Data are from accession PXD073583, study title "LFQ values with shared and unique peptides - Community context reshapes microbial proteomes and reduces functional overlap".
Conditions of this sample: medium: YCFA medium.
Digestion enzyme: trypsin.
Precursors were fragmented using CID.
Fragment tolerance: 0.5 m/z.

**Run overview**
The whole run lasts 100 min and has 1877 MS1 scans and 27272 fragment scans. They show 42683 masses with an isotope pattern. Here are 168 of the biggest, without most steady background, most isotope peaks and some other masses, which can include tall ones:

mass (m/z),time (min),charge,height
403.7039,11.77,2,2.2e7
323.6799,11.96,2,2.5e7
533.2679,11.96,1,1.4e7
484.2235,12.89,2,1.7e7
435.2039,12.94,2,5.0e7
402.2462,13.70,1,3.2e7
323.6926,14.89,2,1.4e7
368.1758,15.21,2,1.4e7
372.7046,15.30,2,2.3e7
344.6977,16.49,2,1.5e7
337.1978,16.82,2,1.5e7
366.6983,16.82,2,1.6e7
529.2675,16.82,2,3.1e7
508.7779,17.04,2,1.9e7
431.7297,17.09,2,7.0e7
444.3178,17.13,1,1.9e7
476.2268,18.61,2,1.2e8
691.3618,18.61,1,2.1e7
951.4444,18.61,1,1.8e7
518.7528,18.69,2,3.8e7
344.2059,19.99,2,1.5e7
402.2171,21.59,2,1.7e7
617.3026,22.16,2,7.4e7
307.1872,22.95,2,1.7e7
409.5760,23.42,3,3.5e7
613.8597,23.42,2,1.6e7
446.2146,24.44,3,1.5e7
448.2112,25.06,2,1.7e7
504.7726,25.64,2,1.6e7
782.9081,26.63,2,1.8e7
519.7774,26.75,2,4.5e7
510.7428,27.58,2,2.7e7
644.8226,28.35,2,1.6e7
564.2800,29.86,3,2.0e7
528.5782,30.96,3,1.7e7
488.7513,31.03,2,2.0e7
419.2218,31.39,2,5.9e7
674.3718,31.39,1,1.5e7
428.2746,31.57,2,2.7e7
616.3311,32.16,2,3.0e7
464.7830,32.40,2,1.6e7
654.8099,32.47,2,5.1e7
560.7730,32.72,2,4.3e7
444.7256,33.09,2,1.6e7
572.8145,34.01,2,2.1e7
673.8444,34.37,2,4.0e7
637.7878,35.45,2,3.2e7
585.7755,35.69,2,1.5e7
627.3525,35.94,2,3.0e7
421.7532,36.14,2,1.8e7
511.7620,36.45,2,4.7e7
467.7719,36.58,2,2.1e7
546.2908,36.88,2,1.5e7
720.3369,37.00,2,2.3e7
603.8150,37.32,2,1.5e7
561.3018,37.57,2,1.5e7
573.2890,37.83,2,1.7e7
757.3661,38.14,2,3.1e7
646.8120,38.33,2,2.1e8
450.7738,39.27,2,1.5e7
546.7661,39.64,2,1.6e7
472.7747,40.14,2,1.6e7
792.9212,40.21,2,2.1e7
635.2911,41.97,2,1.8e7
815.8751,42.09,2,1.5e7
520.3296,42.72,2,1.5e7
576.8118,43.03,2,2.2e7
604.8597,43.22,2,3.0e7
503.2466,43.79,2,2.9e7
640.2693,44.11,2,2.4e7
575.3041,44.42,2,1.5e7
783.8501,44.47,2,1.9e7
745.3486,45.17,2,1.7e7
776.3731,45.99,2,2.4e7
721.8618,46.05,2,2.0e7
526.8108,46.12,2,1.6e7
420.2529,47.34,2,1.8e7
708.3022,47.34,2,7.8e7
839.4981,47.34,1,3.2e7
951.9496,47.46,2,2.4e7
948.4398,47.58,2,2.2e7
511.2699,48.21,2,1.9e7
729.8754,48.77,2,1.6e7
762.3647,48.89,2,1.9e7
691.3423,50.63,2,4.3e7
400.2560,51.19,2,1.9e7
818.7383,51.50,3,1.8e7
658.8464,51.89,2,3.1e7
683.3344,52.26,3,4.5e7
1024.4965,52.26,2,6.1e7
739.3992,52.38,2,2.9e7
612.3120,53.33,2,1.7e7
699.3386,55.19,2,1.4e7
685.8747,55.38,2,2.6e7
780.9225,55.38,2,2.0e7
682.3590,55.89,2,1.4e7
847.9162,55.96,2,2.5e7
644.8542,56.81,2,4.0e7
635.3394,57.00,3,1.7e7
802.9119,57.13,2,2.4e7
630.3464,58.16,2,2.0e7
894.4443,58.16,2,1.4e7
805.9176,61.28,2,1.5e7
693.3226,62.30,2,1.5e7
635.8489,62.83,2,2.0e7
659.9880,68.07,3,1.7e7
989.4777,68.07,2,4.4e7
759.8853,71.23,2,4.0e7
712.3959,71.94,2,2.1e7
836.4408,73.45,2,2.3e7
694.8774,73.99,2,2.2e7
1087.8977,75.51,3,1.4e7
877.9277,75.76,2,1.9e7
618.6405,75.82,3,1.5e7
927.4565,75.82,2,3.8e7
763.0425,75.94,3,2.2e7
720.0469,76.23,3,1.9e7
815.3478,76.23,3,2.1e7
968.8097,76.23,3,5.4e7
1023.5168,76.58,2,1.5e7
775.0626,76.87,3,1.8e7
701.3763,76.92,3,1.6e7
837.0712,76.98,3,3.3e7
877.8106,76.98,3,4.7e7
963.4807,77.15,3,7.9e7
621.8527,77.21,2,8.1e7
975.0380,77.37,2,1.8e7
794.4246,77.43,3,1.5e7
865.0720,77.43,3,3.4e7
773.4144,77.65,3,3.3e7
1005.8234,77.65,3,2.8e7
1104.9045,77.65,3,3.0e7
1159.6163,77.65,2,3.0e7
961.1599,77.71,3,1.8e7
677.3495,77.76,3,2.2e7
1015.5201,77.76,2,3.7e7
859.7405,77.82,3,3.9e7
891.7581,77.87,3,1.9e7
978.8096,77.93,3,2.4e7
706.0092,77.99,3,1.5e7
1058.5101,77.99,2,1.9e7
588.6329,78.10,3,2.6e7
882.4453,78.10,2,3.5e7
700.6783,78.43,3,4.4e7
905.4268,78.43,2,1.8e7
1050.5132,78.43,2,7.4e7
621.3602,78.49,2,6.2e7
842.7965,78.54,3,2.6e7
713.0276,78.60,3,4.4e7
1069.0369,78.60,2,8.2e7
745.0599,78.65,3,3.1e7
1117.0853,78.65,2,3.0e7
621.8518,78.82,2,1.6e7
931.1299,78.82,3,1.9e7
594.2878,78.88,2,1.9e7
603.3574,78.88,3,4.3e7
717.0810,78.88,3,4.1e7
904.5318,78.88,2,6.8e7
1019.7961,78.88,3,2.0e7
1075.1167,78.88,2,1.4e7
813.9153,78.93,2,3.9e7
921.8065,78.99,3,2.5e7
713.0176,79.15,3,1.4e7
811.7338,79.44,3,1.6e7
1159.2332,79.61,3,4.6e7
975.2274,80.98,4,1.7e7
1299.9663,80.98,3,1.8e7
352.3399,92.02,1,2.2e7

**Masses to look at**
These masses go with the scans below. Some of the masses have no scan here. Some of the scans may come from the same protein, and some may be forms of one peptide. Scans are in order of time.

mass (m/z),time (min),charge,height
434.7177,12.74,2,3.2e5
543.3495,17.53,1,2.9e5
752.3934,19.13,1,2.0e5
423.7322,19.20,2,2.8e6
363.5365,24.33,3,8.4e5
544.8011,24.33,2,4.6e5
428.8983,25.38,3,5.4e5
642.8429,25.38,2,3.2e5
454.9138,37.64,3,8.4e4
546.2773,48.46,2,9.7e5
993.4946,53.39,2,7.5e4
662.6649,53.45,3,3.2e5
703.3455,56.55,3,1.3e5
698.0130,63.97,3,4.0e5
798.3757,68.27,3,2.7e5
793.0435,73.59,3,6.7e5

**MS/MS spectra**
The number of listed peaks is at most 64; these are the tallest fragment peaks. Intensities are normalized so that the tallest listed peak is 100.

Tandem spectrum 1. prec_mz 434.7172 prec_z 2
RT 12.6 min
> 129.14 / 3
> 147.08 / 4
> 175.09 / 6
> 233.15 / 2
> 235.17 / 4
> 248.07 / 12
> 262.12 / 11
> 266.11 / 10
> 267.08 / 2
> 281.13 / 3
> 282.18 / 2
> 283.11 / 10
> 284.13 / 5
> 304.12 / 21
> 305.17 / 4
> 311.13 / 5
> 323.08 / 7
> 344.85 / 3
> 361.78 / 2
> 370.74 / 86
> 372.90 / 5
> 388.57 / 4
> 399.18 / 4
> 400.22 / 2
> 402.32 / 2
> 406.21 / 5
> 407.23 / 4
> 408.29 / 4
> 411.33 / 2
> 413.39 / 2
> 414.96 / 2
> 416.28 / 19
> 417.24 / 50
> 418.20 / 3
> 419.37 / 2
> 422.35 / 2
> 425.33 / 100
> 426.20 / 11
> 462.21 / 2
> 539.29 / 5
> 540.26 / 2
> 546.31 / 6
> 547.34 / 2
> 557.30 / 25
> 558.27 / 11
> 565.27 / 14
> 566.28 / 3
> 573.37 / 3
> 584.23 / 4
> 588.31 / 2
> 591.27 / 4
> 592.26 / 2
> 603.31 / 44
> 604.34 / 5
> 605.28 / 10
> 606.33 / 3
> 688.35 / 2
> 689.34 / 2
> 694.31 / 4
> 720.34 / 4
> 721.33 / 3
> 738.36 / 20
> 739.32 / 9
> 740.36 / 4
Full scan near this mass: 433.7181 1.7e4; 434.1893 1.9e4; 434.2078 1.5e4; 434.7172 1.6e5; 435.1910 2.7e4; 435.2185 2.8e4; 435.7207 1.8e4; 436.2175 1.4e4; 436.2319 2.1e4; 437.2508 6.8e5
Suggested sequence: GAHGIEER [85%]; or something else [15%]
Labelled peaks:
> 129.14 / 3 b2
> 147.08 / 4 unassigned
> 175.09 / 6 y1
> 233.15 / 2 unassigned
> 235.17 / 4 unassigned
> 248.07 / 12 b3-H2O
> 262.12 / 11 unassigned
> 266.11 / 10 b3
> 267.08 / 2 unassigned
> 281.13 / 3 unassigned
> 282.18 / 2 unassigned
> 283.11 / 10 b6 2+
> 284.13 / 5 unassigned
> 304.12 / 21 y2
> 305.17 / 4 unassigned
> 311.13 / 5 unassigned
> 323.08 / 7 b4
> 344.85 / 3 unassigned
> 361.78 / 2 unassigned
> 370.74 / 86 y6 2+
> 372.90 / 5 unassigned
> 388.57 / 4 unassigned
> 399.18 / 4 unassigned
> 400.22 / 2 unassigned
> 402.32 / 2 unassigned
> 406.21 / 5 unassigned
> 407.23 / 4 unassigned
> 408.29 / 4 unassigned
> 411.33 / 2 unassigned
> 413.39 / 2 unassigned
> 414.96 / 2 unassigned
> 416.28 / 19 unassigned
> 417.24 / 50 unassigned
> 418.20 / 3 unassigned
> 419.37 / 2 unassigned
> 422.35 / 2 unassigned
> 425.33 / 100 p-H2O 2+
> 426.20 / 11 unassigned
> 462.21 / 2 unassigned
> 539.29 / 5 unassigned
> 540.26 / 2 unassigned
> 546.31 / 6 y4
> 547.34 / 2 unassigned
> 557.30 / 25 unassigned
> 558.27 / 11 unassigned
> 565.27 / 14 b6
> 566.28 / 3 b6 13C
> 573.37 / 3 unassigned
> 584.23 / 4 unassigned
> 588.31 / 2 unassigned
> 591.27 / 4 unassigned
> 592.26 / 2 unassigned
> 603.31 / 44 y5
> 604.34 / 5 y5 13C
> 605.28 / 10 unassigned
> 606.33 / 3 unassigned
> 688.35 / 2 unassigned
> 689.34 / 2 unassigned
> 694.31 / 4 b7
> 720.34 / 4 unassigned
> 721.33 / 3 unassigned
> 738.36 / 20 unassigned
> 739.32 / 9 unassigned
> 740.36 / 4 unassigned

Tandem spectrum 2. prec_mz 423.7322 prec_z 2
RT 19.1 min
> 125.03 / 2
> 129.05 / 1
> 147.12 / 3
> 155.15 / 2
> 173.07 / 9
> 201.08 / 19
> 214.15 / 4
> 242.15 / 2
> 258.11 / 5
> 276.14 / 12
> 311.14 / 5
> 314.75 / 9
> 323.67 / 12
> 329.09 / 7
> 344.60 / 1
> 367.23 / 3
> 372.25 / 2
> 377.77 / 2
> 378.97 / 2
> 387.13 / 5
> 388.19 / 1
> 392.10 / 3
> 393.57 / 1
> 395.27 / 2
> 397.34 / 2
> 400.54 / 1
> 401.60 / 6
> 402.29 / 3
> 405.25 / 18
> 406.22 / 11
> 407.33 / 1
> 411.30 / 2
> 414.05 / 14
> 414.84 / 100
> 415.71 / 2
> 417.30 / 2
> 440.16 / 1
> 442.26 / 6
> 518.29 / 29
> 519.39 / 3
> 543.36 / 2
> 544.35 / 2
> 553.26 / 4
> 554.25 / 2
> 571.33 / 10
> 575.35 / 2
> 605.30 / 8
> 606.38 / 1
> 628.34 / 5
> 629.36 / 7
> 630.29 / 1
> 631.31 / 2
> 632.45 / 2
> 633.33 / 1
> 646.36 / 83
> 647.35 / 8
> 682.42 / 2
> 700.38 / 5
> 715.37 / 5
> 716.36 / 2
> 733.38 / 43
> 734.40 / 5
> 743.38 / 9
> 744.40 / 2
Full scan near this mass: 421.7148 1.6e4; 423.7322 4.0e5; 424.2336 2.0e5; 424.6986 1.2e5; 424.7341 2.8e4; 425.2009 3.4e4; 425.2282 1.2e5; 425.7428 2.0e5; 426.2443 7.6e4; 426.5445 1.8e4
Suggested sequence: LSQLEEK [95%]
Labelled peaks:
> 125.03 / 2 unassigned
> 129.05 / 1 unassigned
> 147.12 / 3 y1
> 155.15 / 2 unassigned
> 173.07 / 9 a2
> 201.08 / 19 b2
> 214.15 / 4 unassigned
> 242.15 / 2 unassigned
> 258.11 / 5 y2-H2O
> 276.14 / 12 y2
> 311.14 / 5 b3-H2O
> 314.75 / 9 y5-H2O 2+
> 323.67 / 12 y5 2+
> 329.09 / 7 b3
> 344.60 / 1 unassigned
> 367.23 / 3 y6 2+
> 372.25 / 2 unassigned
> 377.77 / 2 unassigned
> 378.97 / 2 unassigned
> 387.13 / 5 y3-H2O
> 388.19 / 1 unassigned
> 392.10 / 3 unassigned
> 393.57 / 1 unassigned
> 395.27 / 2 unassigned
> 397.34 / 2 unassigned
> 400.54 / 1 unassigned
> 401.60 / 6 unassigned
> 402.29 / 3 unassigned
> 405.25 / 18 y3
> 406.22 / 11 unassigned
> 407.33 / 1 unassigned
> 411.30 / 2 unassigned
> 414.05 / 14 unassigned
> 414.84 / 100 p-H2O 2+
> 415.71 / 2 unassigned
> 417.30 / 2 unassigned
> 440.16 / 1 unassigned
> 442.26 / 6 b4
> 518.29 / 29 y4
> 519.39 / 3 y4 13C
> 543.36 / 2 a5
> 544.35 / 2 unassigned
> 553.26 / 4 b5-H2O
> 554.25 / 2 unassigned
> 571.33 / 10 b5
> 575.35 / 2 unassigned
> 605.30 / 8 unassigned
> 606.38 / 1 unassigned
> 628.34 / 5 y5-H2O
> 629.36 / 7 y5-NH3
> 630.29 / 1 y5-NH3 13C
> 631.31 / 2 unassigned
> 632.45 / 2 unassigned
> 633.33 / 1 unassigned
> 646.36 / 83 y5
> 647.35 / 8 y5 13C
> 682.42 / 2 unassigned
> 700.38 / 5 b6
> 715.37 / 5 y6-H2O
> 716.36 / 2 unassigned
> 733.38 / 43 y6
> 734.40 / 5 y6 13C
> 743.38 / 9 unassigned
> 744.40 / 2 unassigned

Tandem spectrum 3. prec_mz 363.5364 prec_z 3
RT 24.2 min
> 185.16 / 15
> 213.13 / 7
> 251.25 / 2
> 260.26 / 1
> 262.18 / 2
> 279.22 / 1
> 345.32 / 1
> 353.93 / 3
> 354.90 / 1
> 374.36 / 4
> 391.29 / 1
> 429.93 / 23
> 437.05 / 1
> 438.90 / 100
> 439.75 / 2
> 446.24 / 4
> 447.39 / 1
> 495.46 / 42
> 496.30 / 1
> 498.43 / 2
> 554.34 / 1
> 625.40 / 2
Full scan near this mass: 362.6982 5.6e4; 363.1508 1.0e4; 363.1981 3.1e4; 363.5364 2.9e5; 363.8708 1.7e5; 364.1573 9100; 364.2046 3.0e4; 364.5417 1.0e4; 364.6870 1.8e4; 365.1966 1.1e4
Suggested sequence: VIELDKESR [99%]
Labelled peaks:
> 185.16 / 15 a2
> 213.13 / 7 b2
> 251.25 / 2 unassigned
> 260.26 / 1 unassigned
> 262.18 / 2 y2
> 279.22 / 1 unassigned
> 345.32 / 1 unassigned
> 353.93 / 3 unassigned
> 354.90 / 1 unassigned
> 374.36 / 4 y6 2+
> 391.29 / 1 unassigned
> 429.93 / 23 y7-H2O 2+
> 437.05 / 1 unassigned
> 438.90 / 100 y7 2+
> 439.75 / 2 unassigned
> 446.24 / 4 unassigned
> 447.39 / 1 unassigned
> 495.46 / 42 y8 2+
> 496.30 / 1 unassigned
> 498.43 / 2 unassigned
> 554.34 / 1 unassigned
> 625.40 / 2 unassigned

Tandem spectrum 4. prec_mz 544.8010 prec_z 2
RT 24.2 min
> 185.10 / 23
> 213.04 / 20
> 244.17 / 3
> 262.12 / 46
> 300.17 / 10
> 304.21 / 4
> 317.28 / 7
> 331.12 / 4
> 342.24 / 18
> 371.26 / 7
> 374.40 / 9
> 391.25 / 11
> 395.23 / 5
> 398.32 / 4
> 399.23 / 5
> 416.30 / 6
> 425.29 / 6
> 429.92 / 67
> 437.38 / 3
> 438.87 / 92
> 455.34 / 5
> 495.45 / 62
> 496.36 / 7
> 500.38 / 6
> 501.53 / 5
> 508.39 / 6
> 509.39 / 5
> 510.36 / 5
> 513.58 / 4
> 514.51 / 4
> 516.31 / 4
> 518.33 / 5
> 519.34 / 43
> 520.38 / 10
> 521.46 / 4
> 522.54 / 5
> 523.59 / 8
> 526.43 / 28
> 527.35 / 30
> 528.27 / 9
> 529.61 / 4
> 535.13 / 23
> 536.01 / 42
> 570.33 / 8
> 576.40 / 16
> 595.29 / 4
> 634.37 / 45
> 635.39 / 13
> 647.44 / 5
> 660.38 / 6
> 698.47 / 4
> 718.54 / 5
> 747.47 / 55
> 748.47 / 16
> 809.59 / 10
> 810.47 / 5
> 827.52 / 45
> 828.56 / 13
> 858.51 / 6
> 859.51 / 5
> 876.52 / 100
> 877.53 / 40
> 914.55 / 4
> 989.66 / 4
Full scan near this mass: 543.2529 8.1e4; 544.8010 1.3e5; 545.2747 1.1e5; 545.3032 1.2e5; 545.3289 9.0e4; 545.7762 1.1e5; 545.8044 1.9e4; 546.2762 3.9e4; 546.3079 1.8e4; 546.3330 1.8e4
Same neutral mass as scan 3, at another charge and at about the same time. Shared peaks include that scan's y2, y6 2+, y7 2+ and y8 2+.
Suggested sequence: VIELDKESR [99%]
Labelled peaks:
> 185.10 / 23 a2
> 213.04 / 20 unassigned
> 244.17 / 3 y2-H2O
> 262.12 / 46 y2
> 300.17 / 10 unassigned
> 304.21 / 4 unassigned
> 317.28 / 7 unassigned
> 331.12 / 4 unassigned
> 342.24 / 18 b3
> 371.26 / 7 unassigned
> 374.40 / 9 y6 2+
> 391.25 / 11 y3
> 395.23 / 5 unassigned
> 398.32 / 4 unassigned
> 399.23 / 5 unassigned
> 416.30 / 6 unassigned
> 425.29 / 6 unassigned
> 429.92 / 67 unassigned
> 437.38 / 3 b4-H2O
> 438.87 / 92 y7 2+
> 455.34 / 5 b4
> 495.45 / 62 y8 2+
> 496.36 / 7 unassigned
> 500.38 / 6 unassigned
> 501.53 / 5 unassigned
> 508.39 / 6 unassigned
> 509.39 / 5 unassigned
> 510.36 / 5 unassigned
> 513.58 / 4 unassigned
> 514.51 / 4 unassigned
> 516.31 / 4 unassigned
> 518.33 / 5 unassigned
> 519.34 / 43 y4
> 520.38 / 10 y4 13C
> 521.46 / 4 unassigned
> 522.54 / 5 unassigned
> 523.59 / 8 unassigned
> 526.43 / 28 unassigned
> 527.35 / 30 unassigned
> 528.27 / 9 unassigned
> 529.61 / 4 unassigned
> 535.13 / 23 unassigned
> 536.01 / 42 p-H2O 2+
> 570.33 / 8 b5
> 576.40 / 16 unassigned
> 595.29 / 4 unassigned
> 634.37 / 45 y5
> 635.39 / 13 y5 13C
> 647.44 / 5 unassigned
> 660.38 / 6 unassigned
> 698.47 / 4 b6
> 718.54 / 5 unassigned
> 747.47 / 55 y6
> 748.47 / 16 y6 13C
> 809.59 / 10 b7-H2O
> 810.47 / 5 unassigned
> 827.52 / 45 b7
> 828.56 / 13 b7 13C
> 858.51 / 6 y7-H2O
> 859.51 / 5 unassigned
> 876.52 / 100 y7
> 877.53 / 40 y7 13C
> 914.55 / 4 b8
> 989.66 / 4 y8

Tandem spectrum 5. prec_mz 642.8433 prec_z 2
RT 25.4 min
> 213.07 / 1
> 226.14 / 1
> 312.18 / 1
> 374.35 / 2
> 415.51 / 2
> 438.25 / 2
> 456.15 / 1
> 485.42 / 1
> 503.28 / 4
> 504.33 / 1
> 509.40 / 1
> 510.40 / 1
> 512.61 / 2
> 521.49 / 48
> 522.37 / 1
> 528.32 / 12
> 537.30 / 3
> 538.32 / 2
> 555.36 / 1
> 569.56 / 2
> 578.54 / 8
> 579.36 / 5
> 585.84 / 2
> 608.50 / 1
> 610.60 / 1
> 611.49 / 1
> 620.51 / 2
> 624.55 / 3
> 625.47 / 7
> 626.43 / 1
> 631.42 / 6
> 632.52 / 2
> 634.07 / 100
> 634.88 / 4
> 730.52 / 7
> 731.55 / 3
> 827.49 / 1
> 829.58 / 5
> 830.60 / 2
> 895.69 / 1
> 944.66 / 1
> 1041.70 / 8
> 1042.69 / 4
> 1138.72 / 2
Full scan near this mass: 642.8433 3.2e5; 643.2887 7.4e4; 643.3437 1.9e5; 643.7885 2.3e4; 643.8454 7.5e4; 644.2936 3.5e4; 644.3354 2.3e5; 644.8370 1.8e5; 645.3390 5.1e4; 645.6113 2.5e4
Suggested sequence: ENPDVVKENIK [99%]
Labelled peaks:
> 213.07 / 1 unassigned
> 226.14 / 1 unassigned
> 312.18 / 1 unassigned
> 374.35 / 2 unassigned
> 415.51 / 2 unassigned
> 438.25 / 2 b4-H2O
> 456.15 / 1 unassigned
> 485.42 / 1 unassigned
> 503.28 / 4 y4
> 504.33 / 1 y4 13C
> 509.40 / 1 unassigned
> 510.40 / 1 unassigned
> 512.61 / 2 unassigned
> 521.49 / 48 y9 2+
> 522.37 / 1 unassigned
> 528.32 / 12 unassigned
> 537.30 / 3 b5-H2O
> 538.32 / 2 unassigned
> 555.36 / 1 unassigned
> 569.56 / 2 unassigned
> 578.54 / 8 y10 2+
> 579.36 / 5 unassigned
> 585.84 / 2 unassigned
> 608.50 / 1 unassigned
> 610.60 / 1 unassigned
> 611.49 / 1 unassigned
> 620.51 / 2 unassigned
> 624.55 / 3 unassigned
> 625.47 / 7 unassigned
> 626.43 / 1 unassigned
> 631.42 / 6 y5
> 632.52 / 2 y5 13C
> 634.07 / 100 p-H2O 2+
> 634.88 / 4 unassigned
> 730.52 / 7 y6
> 731.55 / 3 y6 13C
> 827.49 / 1 unassigned
> 829.58 / 5 y7
> 830.60 / 2 y7 13C
> 895.69 / 1 unassigned
> 944.66 / 1 unassigned
> 1041.70 / 8 y9
> 1042.69 / 4 y9 13C
> 1138.72 / 2 unassigned

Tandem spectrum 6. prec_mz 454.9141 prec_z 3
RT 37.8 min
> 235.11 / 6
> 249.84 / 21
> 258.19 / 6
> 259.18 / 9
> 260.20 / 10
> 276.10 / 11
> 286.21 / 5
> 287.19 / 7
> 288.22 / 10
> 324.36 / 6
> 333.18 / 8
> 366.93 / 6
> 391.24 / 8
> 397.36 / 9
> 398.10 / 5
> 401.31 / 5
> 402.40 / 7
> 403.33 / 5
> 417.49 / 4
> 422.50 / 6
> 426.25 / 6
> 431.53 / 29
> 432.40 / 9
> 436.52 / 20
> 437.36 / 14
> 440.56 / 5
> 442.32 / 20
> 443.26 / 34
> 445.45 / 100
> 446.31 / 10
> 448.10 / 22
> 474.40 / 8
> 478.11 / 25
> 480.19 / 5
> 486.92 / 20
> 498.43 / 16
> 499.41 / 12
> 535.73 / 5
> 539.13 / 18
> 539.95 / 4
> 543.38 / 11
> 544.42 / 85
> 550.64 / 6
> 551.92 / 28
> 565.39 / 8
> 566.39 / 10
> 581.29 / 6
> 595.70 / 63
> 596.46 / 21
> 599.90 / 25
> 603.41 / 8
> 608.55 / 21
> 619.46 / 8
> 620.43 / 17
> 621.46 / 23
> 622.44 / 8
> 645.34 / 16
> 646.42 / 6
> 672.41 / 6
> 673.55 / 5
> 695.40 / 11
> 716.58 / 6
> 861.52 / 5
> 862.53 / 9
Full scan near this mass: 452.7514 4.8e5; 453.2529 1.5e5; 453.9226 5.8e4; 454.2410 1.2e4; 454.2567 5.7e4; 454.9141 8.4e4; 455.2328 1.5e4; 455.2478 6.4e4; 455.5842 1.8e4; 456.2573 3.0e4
Suggested sequence: FQDQKLELVDK [99%]
Labelled peaks:
> 235.11 / 6 unassigned
> 249.84 / 21 unassigned
> 258.19 / 6 b2-H2O
> 259.18 / 9 b2-NH3
> 260.20 / 10 unassigned
> 276.10 / 11 b2
> 286.21 / 5 unassigned
> 287.19 / 7 unassigned
> 288.22 / 10 unassigned
> 324.36 / 6 b5 2+
> 333.18 / 8 unassigned
> 366.93 / 6 unassigned
> 391.24 / 8 b3
> 397.36 / 9 unassigned
> 398.10 / 5 unassigned
> 401.31 / 5 unassigned
> 402.40 / 7 unassigned
> 403.33 / 5 unassigned
> 417.49 / 4 unassigned
> 422.50 / 6 unassigned
> 426.25 / 6 unassigned
> 431.53 / 29 unassigned
> 432.40 / 9 unassigned
> 436.52 / 20 unassigned
> 437.36 / 14 unassigned
> 440.56 / 5 unassigned
> 442.32 / 20 unassigned
> 443.26 / 34 unassigned
> 445.45 / 100 b7 2+
> 446.31 / 10 unassigned
> 448.10 / 22 unassigned
> 474.40 / 8 y4
> 478.11 / 25 unassigned
> 480.19 / 5 unassigned
> 486.92 / 20 y8 2+
> 498.43 / 16 unassigned
> 499.41 / 12 unassigned
> 535.73 / 5 unassigned
> 539.13 / 18 unassigned
> 539.95 / 4 unassigned
> 543.38 / 11 unassigned
> 544.42 / 85 y9 2+
> 550.64 / 6 unassigned
> 551.92 / 28 unassigned
> 565.39 / 8 unassigned
> 566.39 / 10 unassigned
> 581.29 / 6 unassigned
> 595.70 / 63 unassigned
> 596.46 / 21 unassigned
> 599.90 / 25 unassigned
> 603.41 / 8 y5
> 608.55 / 21 y10 2+
> 619.46 / 8 unassigned
> 620.43 / 17 unassigned
> 621.46 / 23 unassigned
> 622.44 / 8 unassigned
> 645.34 / 16 unassigned
> 646.42 / 6 unassigned
> 672.41 / 6 unassigned
> 673.55 / 5 unassigned
> 695.40 / 11 unassigned
> 716.58 / 6 y6
> 861.52 / 5 unassigned
> 862.53 / 9 unassigned

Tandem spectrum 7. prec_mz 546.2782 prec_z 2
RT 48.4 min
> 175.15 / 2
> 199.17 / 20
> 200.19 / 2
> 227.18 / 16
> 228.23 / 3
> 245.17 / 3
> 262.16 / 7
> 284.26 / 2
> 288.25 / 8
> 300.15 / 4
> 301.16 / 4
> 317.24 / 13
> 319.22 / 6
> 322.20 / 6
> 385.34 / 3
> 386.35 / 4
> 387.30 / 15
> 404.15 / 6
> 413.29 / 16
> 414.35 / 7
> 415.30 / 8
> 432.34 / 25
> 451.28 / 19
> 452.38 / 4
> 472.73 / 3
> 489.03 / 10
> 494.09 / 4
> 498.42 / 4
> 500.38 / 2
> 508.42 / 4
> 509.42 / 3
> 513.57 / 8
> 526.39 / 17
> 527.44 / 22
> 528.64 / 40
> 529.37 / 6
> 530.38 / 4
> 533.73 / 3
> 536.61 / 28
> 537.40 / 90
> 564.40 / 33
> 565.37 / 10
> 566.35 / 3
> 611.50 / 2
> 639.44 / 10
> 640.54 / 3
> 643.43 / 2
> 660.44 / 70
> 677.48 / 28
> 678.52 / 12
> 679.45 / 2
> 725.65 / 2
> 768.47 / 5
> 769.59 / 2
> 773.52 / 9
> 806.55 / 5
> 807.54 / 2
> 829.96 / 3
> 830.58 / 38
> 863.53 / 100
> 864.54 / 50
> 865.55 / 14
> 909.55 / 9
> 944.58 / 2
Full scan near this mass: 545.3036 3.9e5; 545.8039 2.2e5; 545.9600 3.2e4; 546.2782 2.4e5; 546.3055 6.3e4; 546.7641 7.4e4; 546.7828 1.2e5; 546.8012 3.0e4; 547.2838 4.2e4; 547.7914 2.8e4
Suggested sequence: FNGIDLDAAR [99%]
Labelled peaks:
> 175.15 / 2 y1
> 199.17 / 20 unassigned
> 200.19 / 2 unassigned
> 227.18 / 16 unassigned
> 228.23 / 3 unassigned
> 245.17 / 3 b2-NH3
> 262.16 / 7 b2
> 284.26 / 2 unassigned
> 288.25 / 8 unassigned
> 300.15 / 4 unassigned
> 301.16 / 4 b3-H2O
> 317.24 / 13 y3
> 319.22 / 6 b3
> 322.20 / 6 unassigned
> 385.34 / 3 unassigned
> 386.35 / 4 unassigned
> 387.30 / 15 y7 2+
> 404.15 / 6 unassigned
> 413.29 / 16 unassigned
> 414.35 / 7 unassigned
> 415.30 / 8 unassigned
> 432.34 / 25 y4 or b4
> 451.28 / 19 unassigned
> 452.38 / 4 unassigned
> 472.73 / 3 unassigned
> 489.03 / 10 unassigned
> 494.09 / 4 unassigned
> 498.42 / 4 unassigned
> 500.38 / 2 unassigned
> 508.42 / 4 unassigned
> 509.42 / 3 unassigned
> 513.57 / 8 unassigned
> 526.39 / 17 unassigned
> 527.44 / 22 y5-H2O
> 528.64 / 40 unassigned
> 529.37 / 6 b5-H2O
> 530.38 / 4 unassigned
> 533.73 / 3 unassigned
> 536.61 / 28 unassigned
> 537.40 / 90 p-H2O 2+
> 564.40 / 33 unassigned
> 565.37 / 10 unassigned
> 566.35 / 3 unassigned
> 611.50 / 2 unassigned
> 639.44 / 10 unassigned
> 640.54 / 3 unassigned
> 643.43 / 2 unassigned
> 660.44 / 70 y6
> 677.48 / 28 unassigned
> 678.52 / 12 unassigned
> 679.45 / 2 unassigned
> 725.65 / 2 unassigned
> 768.47 / 5 unassigned
> 769.59 / 2 unassigned
> 773.52 / 9 y7
> 806.55 / 5 unassigned
> 807.54 / 2 unassigned
> 829.96 / 3 unassigned
> 830.58 / 38 y8
> 863.53 / 100 unassigned
> 864.54 / 50 unassigned
> 865.55 / 14 unassigned
> 909.55 / 9 unassigned
> 944.58 / 2 y9

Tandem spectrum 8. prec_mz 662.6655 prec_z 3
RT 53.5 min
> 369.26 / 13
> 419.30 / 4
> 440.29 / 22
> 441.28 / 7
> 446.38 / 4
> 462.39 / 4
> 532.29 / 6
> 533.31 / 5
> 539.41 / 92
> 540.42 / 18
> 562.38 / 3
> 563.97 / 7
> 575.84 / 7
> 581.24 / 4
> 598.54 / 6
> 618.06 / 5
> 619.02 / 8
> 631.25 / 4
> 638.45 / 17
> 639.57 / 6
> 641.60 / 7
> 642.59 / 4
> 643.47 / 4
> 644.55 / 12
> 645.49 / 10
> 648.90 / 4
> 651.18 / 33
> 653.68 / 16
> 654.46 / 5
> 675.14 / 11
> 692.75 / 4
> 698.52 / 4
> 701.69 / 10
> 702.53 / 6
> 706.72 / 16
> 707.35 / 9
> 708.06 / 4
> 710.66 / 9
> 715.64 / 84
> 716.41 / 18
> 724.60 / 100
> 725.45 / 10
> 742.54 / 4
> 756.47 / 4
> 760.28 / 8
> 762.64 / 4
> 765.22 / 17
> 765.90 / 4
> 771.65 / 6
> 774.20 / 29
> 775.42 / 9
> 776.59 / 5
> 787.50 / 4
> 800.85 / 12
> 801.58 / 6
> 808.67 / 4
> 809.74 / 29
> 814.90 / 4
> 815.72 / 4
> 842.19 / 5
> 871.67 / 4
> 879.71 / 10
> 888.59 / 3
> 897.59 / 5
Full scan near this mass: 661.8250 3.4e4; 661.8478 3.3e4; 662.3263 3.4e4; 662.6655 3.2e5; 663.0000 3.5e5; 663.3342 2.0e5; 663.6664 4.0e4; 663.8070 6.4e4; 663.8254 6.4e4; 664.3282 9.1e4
Suggested sequence: DGNYFAHTLNNTVVAPPR [90%]
Labelled peaks:
> 369.26 / 13 y3
> 419.30 / 4 unassigned
> 440.29 / 22 y4
> 441.28 / 7 y4 13C
> 446.38 / 4 unassigned
> 462.39 / 4 unassigned
> 532.29 / 6 unassigned
> 533.31 / 5 unassigned
> 539.41 / 92 y5
> 540.42 / 18 y5 13C
> 562.38 / 3 unassigned
> 563.97 / 7 unassigned
> 575.84 / 7 unassigned
> 581.24 / 4 unassigned
> 598.54 / 6 unassigned
> 618.06 / 5 unassigned
> 619.02 / 8 unassigned
> 631.25 / 4 unassigned
> 638.45 / 17 y6
> 639.57 / 6 y6 13C
> 641.60 / 7 unassigned
> 642.59 / 4 unassigned
> 643.47 / 4 unassigned
> 644.55 / 12 unassigned
> 645.49 / 10 unassigned
> 648.90 / 4 unassigned
> 651.18 / 33 b6-NH3 or y12-H2O 2+
> 653.68 / 16 unassigned
> 654.46 / 5 unassigned
> 675.14 / 11 b12 2+
> 692.75 / 4 unassigned
> 698.52 / 4 unassigned
> 701.69 / 10 unassigned
> 702.53 / 6 unassigned
> 706.72 / 16 unassigned
> 707.35 / 9 unassigned
> 708.06 / 4 unassigned
> 710.66 / 9 unassigned
> 715.64 / 84 b13-H2O 2+
> 716.41 / 18 unassigned
> 724.60 / 100 b13 2+
> 725.45 / 10 unassigned
> 742.54 / 4 unassigned
> 756.47 / 4 unassigned
> 760.28 / 8 unassigned
> 762.64 / 4 unassigned
> 765.22 / 17 unassigned
> 765.90 / 4 unassigned
> 771.65 / 6 unassigned
> 774.20 / 29 b14 2+
> 775.42 / 9 unassigned
> 776.59 / 5 unassigned
> 787.50 / 4 unassigned
> 800.85 / 12 unassigned
> 801.58 / 6 unassigned
> 808.67 / 4 unassigned
> 809.74 / 29 b15 2+
> 814.90 / 4 unassigned
> 815.72 / 4 unassigned
> 842.19 / 5 unassigned
> 871.67 / 4 unassigned
> 879.71 / 10 unassigned
> 888.59 / 3 unassigned
> 897.59 / 5 unassigned

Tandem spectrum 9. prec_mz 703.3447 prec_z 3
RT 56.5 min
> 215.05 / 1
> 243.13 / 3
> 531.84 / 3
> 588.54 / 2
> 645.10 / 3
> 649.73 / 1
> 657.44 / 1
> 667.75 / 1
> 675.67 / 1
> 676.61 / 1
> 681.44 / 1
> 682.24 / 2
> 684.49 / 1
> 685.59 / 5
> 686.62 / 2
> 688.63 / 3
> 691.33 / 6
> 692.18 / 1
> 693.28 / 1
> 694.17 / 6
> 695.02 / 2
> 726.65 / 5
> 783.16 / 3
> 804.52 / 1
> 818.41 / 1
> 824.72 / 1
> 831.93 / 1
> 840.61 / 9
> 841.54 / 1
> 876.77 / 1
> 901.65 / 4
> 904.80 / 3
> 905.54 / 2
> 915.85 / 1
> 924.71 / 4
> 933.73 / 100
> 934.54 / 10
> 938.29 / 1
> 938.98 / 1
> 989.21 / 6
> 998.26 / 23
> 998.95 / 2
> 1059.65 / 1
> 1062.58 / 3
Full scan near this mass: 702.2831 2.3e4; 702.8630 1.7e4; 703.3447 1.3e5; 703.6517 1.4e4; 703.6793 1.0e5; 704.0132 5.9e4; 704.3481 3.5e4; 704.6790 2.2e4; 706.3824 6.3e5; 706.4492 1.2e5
Suggested sequence: IEGEDLYLIGTSEHSM[Oxidation]IGK [99%]
Labelled peaks:
> 215.05 / 1 unassigned
> 243.13 / 3 unassigned
> 531.84 / 3 y10 2+
> 588.54 / 2 unassigned
> 645.10 / 3 y12 2+
> 649.73 / 1 unassigned
> 657.44 / 1 unassigned
> 667.75 / 1 unassigned
> 675.67 / 1 unassigned
> 676.61 / 1 unassigned
> 681.44 / 1 unassigned
> 682.24 / 2 unassigned
> 684.49 / 1 unassigned
> 685.59 / 5 unassigned
> 686.62 / 2 unassigned
> 688.63 / 3 y6
> 691.33 / 6 unassigned
> 692.18 / 1 unassigned
> 693.28 / 1 unassigned
> 694.17 / 6 unassigned
> 695.02 / 2 unassigned
> 726.65 / 5 y13 2+
> 783.16 / 3 y14 2+
> 804.52 / 1 unassigned
> 818.41 / 1 unassigned
> 824.72 / 1 unassigned
> 831.93 / 1 unassigned
> 840.61 / 9 y15 2+
> 841.54 / 1 unassigned
> 876.77 / 1 unassigned
> 901.65 / 4 unassigned
> 904.80 / 3 y8
> 905.54 / 2 unassigned
> 915.85 / 1 unassigned
> 924.71 / 4 y17-H2O 2+
> 933.73 / 100 b8 or y17 2+
> 934.54 / 10 unassigned
> 938.29 / 1 unassigned
> 938.98 / 1 unassigned
> 989.21 / 6 y18-H2O 2+
> 998.26 / 23 y18 2+
> 998.95 / 2 unassigned
> 1059.65 / 1 unassigned
> 1062.58 / 3 y10

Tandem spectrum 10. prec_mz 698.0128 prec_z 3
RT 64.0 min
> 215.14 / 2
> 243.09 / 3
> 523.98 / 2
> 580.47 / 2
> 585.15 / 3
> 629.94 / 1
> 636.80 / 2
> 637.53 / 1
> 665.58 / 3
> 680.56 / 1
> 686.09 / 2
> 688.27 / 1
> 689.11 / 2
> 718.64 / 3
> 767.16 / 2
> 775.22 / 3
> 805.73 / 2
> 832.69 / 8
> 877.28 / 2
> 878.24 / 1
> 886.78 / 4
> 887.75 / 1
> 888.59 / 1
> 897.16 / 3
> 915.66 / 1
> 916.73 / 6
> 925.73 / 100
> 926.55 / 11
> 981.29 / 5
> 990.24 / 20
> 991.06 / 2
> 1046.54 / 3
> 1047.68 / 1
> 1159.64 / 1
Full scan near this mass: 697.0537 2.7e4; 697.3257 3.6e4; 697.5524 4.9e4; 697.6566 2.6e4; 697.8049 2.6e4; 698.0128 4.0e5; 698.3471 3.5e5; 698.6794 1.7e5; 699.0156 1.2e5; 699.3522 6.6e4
Relative to scan 9, this peptide measures about 16.00 Da lighter. Shifted by that mass, divided by the ion's charge: scan 9's y12 2+ to 636.80, y13 2+ to 718.64, y14 2+ to 775.22, y15 2+ to 832.69, y18 2+ to 990.24.
Suggested sequence: IEGEDLYLIGTSEHSMIGK [99%]
Labelled peaks:
> 215.14 / 2 unassigned
> 243.09 / 3 b2
> 523.98 / 2 unassigned
> 580.47 / 2 unassigned
> 585.15 / 3 unassigned
> 629.94 / 1 unassigned
> 636.80 / 2 y12 2+
> 637.53 / 1 unassigned
> 665.58 / 3 unassigned
> 680.56 / 1 unassigned
> 686.09 / 2 unassigned
> 688.27 / 1 unassigned
> 689.11 / 2 unassigned
> 718.64 / 3 y13 2+
> 767.16 / 2 unassigned
> 775.22 / 3 y14 2+
> 805.73 / 2 unassigned
> 832.69 / 8 y15 2+
> 877.28 / 2 unassigned
> 878.24 / 1 unassigned
> 886.78 / 4 unassigned
> 887.75 / 1 unassigned
> 888.59 / 1 unassigned
> 897.16 / 3 y16 2+
> 915.66 / 1 unassigned
> 916.73 / 6 unassigned
> 925.73 / 100 y17 2+
> 926.55 / 11 unassigned
> 981.29 / 5 unassigned
> 990.24 / 20 y18 2+
> 991.06 / 2 unassigned
> 1046.54 / 3 unassigned
> 1047.68 / 1 unassigned
> 1159.64 / 1 y11

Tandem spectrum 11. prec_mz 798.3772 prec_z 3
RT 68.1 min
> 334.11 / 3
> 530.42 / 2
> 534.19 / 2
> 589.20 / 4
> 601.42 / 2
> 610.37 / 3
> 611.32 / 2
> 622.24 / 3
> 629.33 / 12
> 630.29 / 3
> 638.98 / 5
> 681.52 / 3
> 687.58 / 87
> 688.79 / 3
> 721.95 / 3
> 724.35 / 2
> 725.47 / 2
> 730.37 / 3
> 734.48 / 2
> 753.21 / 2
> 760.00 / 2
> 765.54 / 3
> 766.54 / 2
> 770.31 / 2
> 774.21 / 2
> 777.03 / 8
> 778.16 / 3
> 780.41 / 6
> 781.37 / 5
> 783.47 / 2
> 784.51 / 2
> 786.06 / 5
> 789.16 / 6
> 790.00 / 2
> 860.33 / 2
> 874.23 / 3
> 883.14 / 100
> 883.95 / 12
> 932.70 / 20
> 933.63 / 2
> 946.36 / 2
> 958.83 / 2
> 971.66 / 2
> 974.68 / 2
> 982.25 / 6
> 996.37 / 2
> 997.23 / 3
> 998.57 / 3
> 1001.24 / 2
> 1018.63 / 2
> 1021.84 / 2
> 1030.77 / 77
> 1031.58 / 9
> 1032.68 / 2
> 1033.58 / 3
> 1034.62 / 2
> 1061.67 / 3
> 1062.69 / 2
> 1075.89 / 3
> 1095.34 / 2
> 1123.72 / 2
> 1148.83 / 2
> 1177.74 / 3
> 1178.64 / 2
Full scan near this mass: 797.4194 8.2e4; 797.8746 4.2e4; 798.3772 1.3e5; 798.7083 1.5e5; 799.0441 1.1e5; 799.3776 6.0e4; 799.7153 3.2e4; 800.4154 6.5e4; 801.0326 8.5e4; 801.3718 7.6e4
Suggested sequence: FGEPVVPDFEVPYHTDIM[Oxidation]ER [99%]
Labelled peaks:
> 334.11 / 3 b3
> 530.42 / 2 unassigned
> 534.19 / 2 unassigned
> 589.20 / 4 unassigned
> 601.42 / 2 unassigned
> 610.37 / 3 unassigned
> 611.32 / 2 unassigned
> 622.24 / 3 unassigned
> 629.33 / 12 b6
> 630.29 / 3 b6 13C
> 638.98 / 5 y10 2+
> 681.52 / 3 unassigned
> 687.58 / 87 y17 3+
> 688.79 / 3 unassigned
> 721.95 / 3 unassigned
> 724.35 / 2 unassigned
> 725.47 / 2 unassigned
> 730.37 / 3 unassigned
> 734.48 / 2 unassigned
> 753.21 / 2 unassigned
> 760.00 / 2 unassigned
> 765.54 / 3 unassigned
> 766.54 / 2 unassigned
> 770.31 / 2 unassigned
> 774.21 / 2 unassigned
> 777.03 / 8 y12 2+
> 778.16 / 3 unassigned
> 780.41 / 6 y6
> 781.37 / 5 unassigned
> 783.47 / 2 unassigned
> 784.51 / 2 unassigned
> 786.06 / 5 unassigned
> 789.16 / 6 unassigned
> 790.00 / 2 unassigned
> 860.33 / 2 unassigned
> 874.23 / 3 unassigned
> 883.14 / 100 y14 2+
> 883.95 / 12 unassigned
> 932.70 / 20 y15 2+
> 933.63 / 2 unassigned
> 946.36 / 2 unassigned
> 958.83 / 2 unassigned
> 971.66 / 2 unassigned
> 974.68 / 2 unassigned
> 982.25 / 6 y16 2+
> 996.37 / 2 unassigned
> 997.23 / 3 unassigned
> 998.57 / 3 unassigned
> 1001.24 / 2 unassigned
> 1018.63 / 2 unassigned
> 1021.84 / 2 unassigned
> 1030.77 / 77 y17 2+
> 1031.58 / 9 unassigned
> 1032.68 / 2 unassigned
> 1033.58 / 3 unassigned
> 1034.62 / 2 unassigned
> 1061.67 / 3 unassigned
> 1062.69 / 2 unassigned
> 1075.89 / 3 unassigned
> 1095.34 / 2 unassigned
> 1123.72 / 2 y19 2+
> 1148.83 / 2 unassigned
> 1177.74 / 3 unassigned
> 1178.64 / 2 unassigned

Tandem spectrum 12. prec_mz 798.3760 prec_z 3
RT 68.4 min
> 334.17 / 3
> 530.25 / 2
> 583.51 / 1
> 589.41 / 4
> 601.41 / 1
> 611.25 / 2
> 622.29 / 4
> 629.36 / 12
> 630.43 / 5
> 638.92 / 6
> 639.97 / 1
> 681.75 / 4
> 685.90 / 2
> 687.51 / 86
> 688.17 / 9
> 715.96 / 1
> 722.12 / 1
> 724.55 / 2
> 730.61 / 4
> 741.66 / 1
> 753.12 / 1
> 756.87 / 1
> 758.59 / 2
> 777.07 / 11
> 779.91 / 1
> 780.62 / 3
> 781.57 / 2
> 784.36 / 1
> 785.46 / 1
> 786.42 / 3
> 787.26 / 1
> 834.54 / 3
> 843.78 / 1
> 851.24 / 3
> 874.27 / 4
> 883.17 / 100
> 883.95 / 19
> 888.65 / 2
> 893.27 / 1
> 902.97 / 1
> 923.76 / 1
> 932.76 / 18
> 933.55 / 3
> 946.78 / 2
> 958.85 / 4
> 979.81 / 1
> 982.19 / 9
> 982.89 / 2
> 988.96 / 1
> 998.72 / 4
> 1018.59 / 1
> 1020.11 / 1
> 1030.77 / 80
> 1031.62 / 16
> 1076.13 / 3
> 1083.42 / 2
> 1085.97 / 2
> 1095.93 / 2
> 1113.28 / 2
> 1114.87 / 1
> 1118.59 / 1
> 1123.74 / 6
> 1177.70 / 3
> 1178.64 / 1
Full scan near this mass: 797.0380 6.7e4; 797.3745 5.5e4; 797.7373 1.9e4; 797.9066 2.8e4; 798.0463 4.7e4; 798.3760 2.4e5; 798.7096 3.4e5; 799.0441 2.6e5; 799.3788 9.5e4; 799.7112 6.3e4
Same precursor as scan 11 and at about the same time. Shared peaks include that scan's y10 2+, y12 2+, y14 2+, y15 2+, y16 2+, y17 2+, y17 3+ and y19 2+.
Suggested sequence: FGEPVVPDFEVPYHTDIM[Oxidation]ER [98%]
Labelled peaks:
> 334.17 / 3 b3
> 530.25 / 2 b5
> 583.51 / 1 unassigned
> 589.41 / 4 unassigned
> 601.41 / 1 unassigned
> 611.25 / 2 b6-H2O
> 622.29 / 4 unassigned
> 629.36 / 12 b6
> 630.43 / 5 b6 13C
> 638.92 / 6 y10 2+
> 639.97 / 1 unassigned
> 681.75 / 4 unassigned
> 685.90 / 2 unassigned
> 687.51 / 86 y17 3+
> 688.17 / 9 unassigned
> 715.96 / 1 unassigned
> 722.12 / 1 unassigned
> 724.55 / 2 unassigned
> 730.61 / 4 unassigned
> 741.66 / 1 unassigned
> 753.12 / 1 unassigned
> 756.87 / 1 unassigned
> 758.59 / 2 unassigned
> 777.07 / 11 y12 2+
> 779.91 / 1 unassigned
> 780.62 / 3 unassigned
> 781.57 / 2 unassigned
> 784.36 / 1 unassigned
> 785.46 / 1 unassigned
> 786.42 / 3 unassigned
> 787.26 / 1 unassigned
> 834.54 / 3 y13 2+
> 843.78 / 1 unassigned
> 851.24 / 3 unassigned
> 874.27 / 4 unassigned
> 883.17 / 100 y14 2+
> 883.95 / 19 unassigned
> 888.65 / 2 unassigned
> 893.27 / 1 unassigned
> 902.97 / 1 unassigned
> 923.76 / 1 unassigned
> 932.76 / 18 y15 2+
> 933.55 / 3 unassigned
> 946.78 / 2 unassigned
> 958.85 / 4 unassigned
> 979.81 / 1 unassigned
> 982.19 / 9 y16 2+
> 982.89 / 2 unassigned
> 988.96 / 1 unassigned
> 998.72 / 4 unassigned
> 1018.59 / 1 unassigned
> 1020.11 / 1 unassigned
> 1030.77 / 80 y17 2+
> 1031.62 / 16 unassigned
> 1076.13 / 3 unassigned
> 1083.42 / 2 unassigned
> 1085.97 / 2 unassigned
> 1095.93 / 2 unassigned
> 1113.28 / 2 unassigned
> 1114.87 / 1 unassigned
> 1118.59 / 1 unassigned
> 1123.74 / 6 y19 2+
> 1177.70 / 3 y9
> 1178.64 / 1 y9 13C

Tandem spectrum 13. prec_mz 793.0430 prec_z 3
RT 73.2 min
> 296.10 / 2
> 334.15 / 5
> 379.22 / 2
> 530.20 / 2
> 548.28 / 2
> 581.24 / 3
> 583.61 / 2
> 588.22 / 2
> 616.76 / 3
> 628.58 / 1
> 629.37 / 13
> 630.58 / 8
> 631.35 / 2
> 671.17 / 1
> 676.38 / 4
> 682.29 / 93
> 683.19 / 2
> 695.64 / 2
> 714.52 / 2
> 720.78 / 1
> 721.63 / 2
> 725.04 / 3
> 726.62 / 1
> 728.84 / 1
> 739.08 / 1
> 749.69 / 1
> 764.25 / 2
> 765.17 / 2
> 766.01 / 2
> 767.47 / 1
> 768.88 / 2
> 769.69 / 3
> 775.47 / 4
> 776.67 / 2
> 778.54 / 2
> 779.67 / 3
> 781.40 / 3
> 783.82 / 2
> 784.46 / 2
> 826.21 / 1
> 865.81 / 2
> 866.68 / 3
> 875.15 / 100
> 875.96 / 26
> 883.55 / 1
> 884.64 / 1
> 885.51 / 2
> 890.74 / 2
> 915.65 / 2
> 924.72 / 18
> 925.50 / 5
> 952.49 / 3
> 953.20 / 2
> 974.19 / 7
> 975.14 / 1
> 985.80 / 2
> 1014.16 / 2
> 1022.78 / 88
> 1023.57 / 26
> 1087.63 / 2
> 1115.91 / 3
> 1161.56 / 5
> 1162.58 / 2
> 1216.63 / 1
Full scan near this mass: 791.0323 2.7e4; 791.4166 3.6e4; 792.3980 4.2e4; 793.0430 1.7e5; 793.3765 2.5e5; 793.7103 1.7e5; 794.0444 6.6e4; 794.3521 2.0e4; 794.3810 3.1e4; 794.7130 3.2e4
Relative to scan 12, the neutral mass is about 16.00 Da lighter. The peaks in common include that scan's b3 and b6. Shifted by that mass, divided by the ion's charge: scan 12's y9 to 1161.56, y12 2+ to 768.88, y14 2+ to 875.15, y15 2+ to 924.72, y16 2+ to 974.19.
Suggested sequence: FGEPVVPDFEVPYHTDIMER [99%]
Labelled peaks:
> 296.10 / 2 unassigned
> 334.15 / 5 b3
> 379.22 / 2 unassigned
> 530.20 / 2 unassigned
> 548.28 / 2 unassigned
> 581.24 / 3 y9 2+
> 583.61 / 2 unassigned
> 588.22 / 2 unassigned
> 616.76 / 3 y15 3+
> 628.58 / 1 unassigned
> 629.37 / 13 b6
> 630.58 / 8 unassigned
> 631.35 / 2 unassigned
> 671.17 / 1 unassigned
> 676.38 / 4 unassigned
> 682.29 / 93 y17 3+
> 683.19 / 2 unassigned
> 695.64 / 2 y11 2+
> 714.52 / 2 unassigned
> 720.78 / 1 unassigned
> 721.63 / 2 unassigned
> 725.04 / 3 unassigned
> 726.62 / 1 unassigned
> 728.84 / 1 unassigned
> 739.08 / 1 unassigned
> 749.69 / 1 unassigned
> 764.25 / 2 unassigned
> 765.17 / 2 unassigned
> 766.01 / 2 unassigned
> 767.47 / 1 unassigned
> 768.88 / 2 y12 2+
> 769.69 / 3 unassigned
> 775.47 / 4 unassigned
> 776.67 / 2 unassigned
> 778.54 / 2 unassigned
> 779.67 / 3 unassigned
> 781.40 / 3 unassigned
> 783.82 / 2 unassigned
> 784.46 / 2 unassigned
> 826.21 / 1 unassigned
> 865.81 / 2 unassigned
> 866.68 / 3 unassigned
> 875.15 / 100 y14 2+
> 875.96 / 26 unassigned
> 883.55 / 1 unassigned
> 884.64 / 1 unassigned
> 885.51 / 2 unassigned
> 890.74 / 2 unassigned
> 915.65 / 2 unassigned
> 924.72 / 18 y15 2+
> 925.50 / 5 unassigned
> 952.49 / 3 unassigned
> 953.20 / 2 unassigned
> 974.19 / 7 y16 2+
> 975.14 / 1 unassigned
> 985.80 / 2 unassigned
> 1014.16 / 2 unassigned
> 1022.78 / 88 y17 2+
> 1023.57 / 26 unassigned
> 1087.63 / 2 unassigned
> 1115.91 / 3 y19 2+
> 1161.56 / 5 y9
> 1162.58 / 2 y9 13C
> 1216.63 / 1 unassigned

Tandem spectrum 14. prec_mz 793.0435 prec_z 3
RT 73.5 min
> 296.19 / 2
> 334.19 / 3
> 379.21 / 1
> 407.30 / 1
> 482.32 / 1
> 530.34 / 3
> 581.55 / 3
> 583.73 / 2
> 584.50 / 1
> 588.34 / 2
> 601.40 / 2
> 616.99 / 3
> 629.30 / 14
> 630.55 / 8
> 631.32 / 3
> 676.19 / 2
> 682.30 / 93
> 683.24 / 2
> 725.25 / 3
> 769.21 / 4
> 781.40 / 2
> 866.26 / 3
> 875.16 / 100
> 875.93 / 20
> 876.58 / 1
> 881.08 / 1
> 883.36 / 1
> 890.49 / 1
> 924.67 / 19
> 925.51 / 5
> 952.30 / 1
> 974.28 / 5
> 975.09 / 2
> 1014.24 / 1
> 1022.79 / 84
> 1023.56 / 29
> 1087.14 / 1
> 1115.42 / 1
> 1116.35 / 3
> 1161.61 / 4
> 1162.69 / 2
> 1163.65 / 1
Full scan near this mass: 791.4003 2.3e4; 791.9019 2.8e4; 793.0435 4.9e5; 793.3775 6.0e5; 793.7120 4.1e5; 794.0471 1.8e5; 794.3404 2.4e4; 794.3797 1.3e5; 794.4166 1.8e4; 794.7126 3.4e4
The same precursor as scan 13 and at about the same time. The peaks in common include that scan's y9 2+, y12 2+, y14 2+, y15 2+, y15 3+, y16 2+, y17 2+ and y17 3+.
Suggested sequence: FGEPVVPDFEVPYHTDIMER [90%]
Labelled peaks:
> 296.19 / 2 unassigned
> 334.19 / 3 b3
> 379.21 / 1 unassigned
> 407.30 / 1 unassigned
> 482.32 / 1 unassigned
> 530.34 / 3 unassigned
> 581.55 / 3 y9 2+
> 583.73 / 2 unassigned
> 584.50 / 1 unassigned
> 588.34 / 2 unassigned
> 601.40 / 2 unassigned
> 616.99 / 3 y15 3+
> 629.30 / 14 b6
> 630.55 / 8 unassigned
> 631.32 / 3 unassigned
> 676.19 / 2 unassigned
> 682.30 / 93 y17 3+
> 683.24 / 2 unassigned
> 725.25 / 3 y18 3+
> 769.21 / 4 y12 2+
> 781.40 / 2 unassigned
> 866.26 / 3 unassigned
> 875.16 / 100 y14 2+
> 875.93 / 20 unassigned
> 876.58 / 1 unassigned
> 881.08 / 1 unassigned
> 883.36 / 1 unassigned
> 890.49 / 1 unassigned
> 924.67 / 19 y15 2+
> 925.51 / 5 unassigned
> 952.30 / 1 unassigned
> 974.28 / 5 y16 2+
> 975.09 / 2 unassigned
> 1014.24 / 1 unassigned
> 1022.79 / 84 y17 2+
> 1023.56 / 29 unassigned
> 1087.14 / 1 unassigned
> 1115.42 / 1 unassigned
> 1116.35 / 3 unassigned
> 1161.61 / 4 y9
> 1162.69 / 2 y9 13C
> 1163.65 / 1 unassigned

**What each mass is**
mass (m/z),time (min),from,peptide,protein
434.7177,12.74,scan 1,GAHGIEER,Serine--tRNA ligase (A0A1M6C6Y1)
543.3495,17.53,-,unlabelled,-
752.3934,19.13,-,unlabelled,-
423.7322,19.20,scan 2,LSQLEEK,Serine--tRNA ligase (A0A1M6C6Y1)
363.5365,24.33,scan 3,VIELDKESR,Serine--tRNA ligase (A0A1M6C6Y1)
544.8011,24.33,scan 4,VIELDKESR,Serine--tRNA ligase (A0A1M6C6Y1)
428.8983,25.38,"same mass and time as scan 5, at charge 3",ENPDVVKENIK,Serine--tRNA ligase (A0A1M6C6Y1)
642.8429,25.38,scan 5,ENPDVVKENIK,Serine--tRNA ligase (A0A1M6C6Y1)
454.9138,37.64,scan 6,FQDQKLELVDK,Serine--tRNA ligase (A0A1M6C6Y1)
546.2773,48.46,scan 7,FNGIDLDAAR,Serine--tRNA ligase (A0A1M6C6Y1)
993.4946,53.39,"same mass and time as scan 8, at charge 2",DGNYFAHTLNNTVVAPPR,Serine--tRNA ligase (A0A1M6C6Y1)
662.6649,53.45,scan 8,DGNYFAHTLNNTVVAPPR,Serine--tRNA ligase (A0A1M6C6Y1)
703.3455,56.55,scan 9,IEGEDLYLIGTSEHSM[Oxidation]IGK,Serine--tRNA ligase (A0A1M6C6Y1)
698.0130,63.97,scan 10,IEGEDLYLIGTSEHSMIGK,Serine--tRNA ligase (A0A1M6C6Y1)
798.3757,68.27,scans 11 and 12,FGEPVVPDFEVPYHTDIM[Oxidation]ER,Serine--tRNA ligase (A0A1M6C6Y1)
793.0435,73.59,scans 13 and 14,FGEPVVPDFEVPYHTDIMER,Serine--tRNA ligase (A0A1M6C6Y1)

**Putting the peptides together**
- Scans 1, 2, 3, 4, 5, 6, 7, 8, 9, 10, 11, 12, 13 and 14: 9 peptides of Serine--tRNA ligase (SAMN02745229_03293, A0A1M6C6Y1, Butyrivibrio fibrisolvens). These scans cover residues 9-19, 22-41, 87-93, 131-160, 224-242, 269-276 and 375-392 of its 429 residues.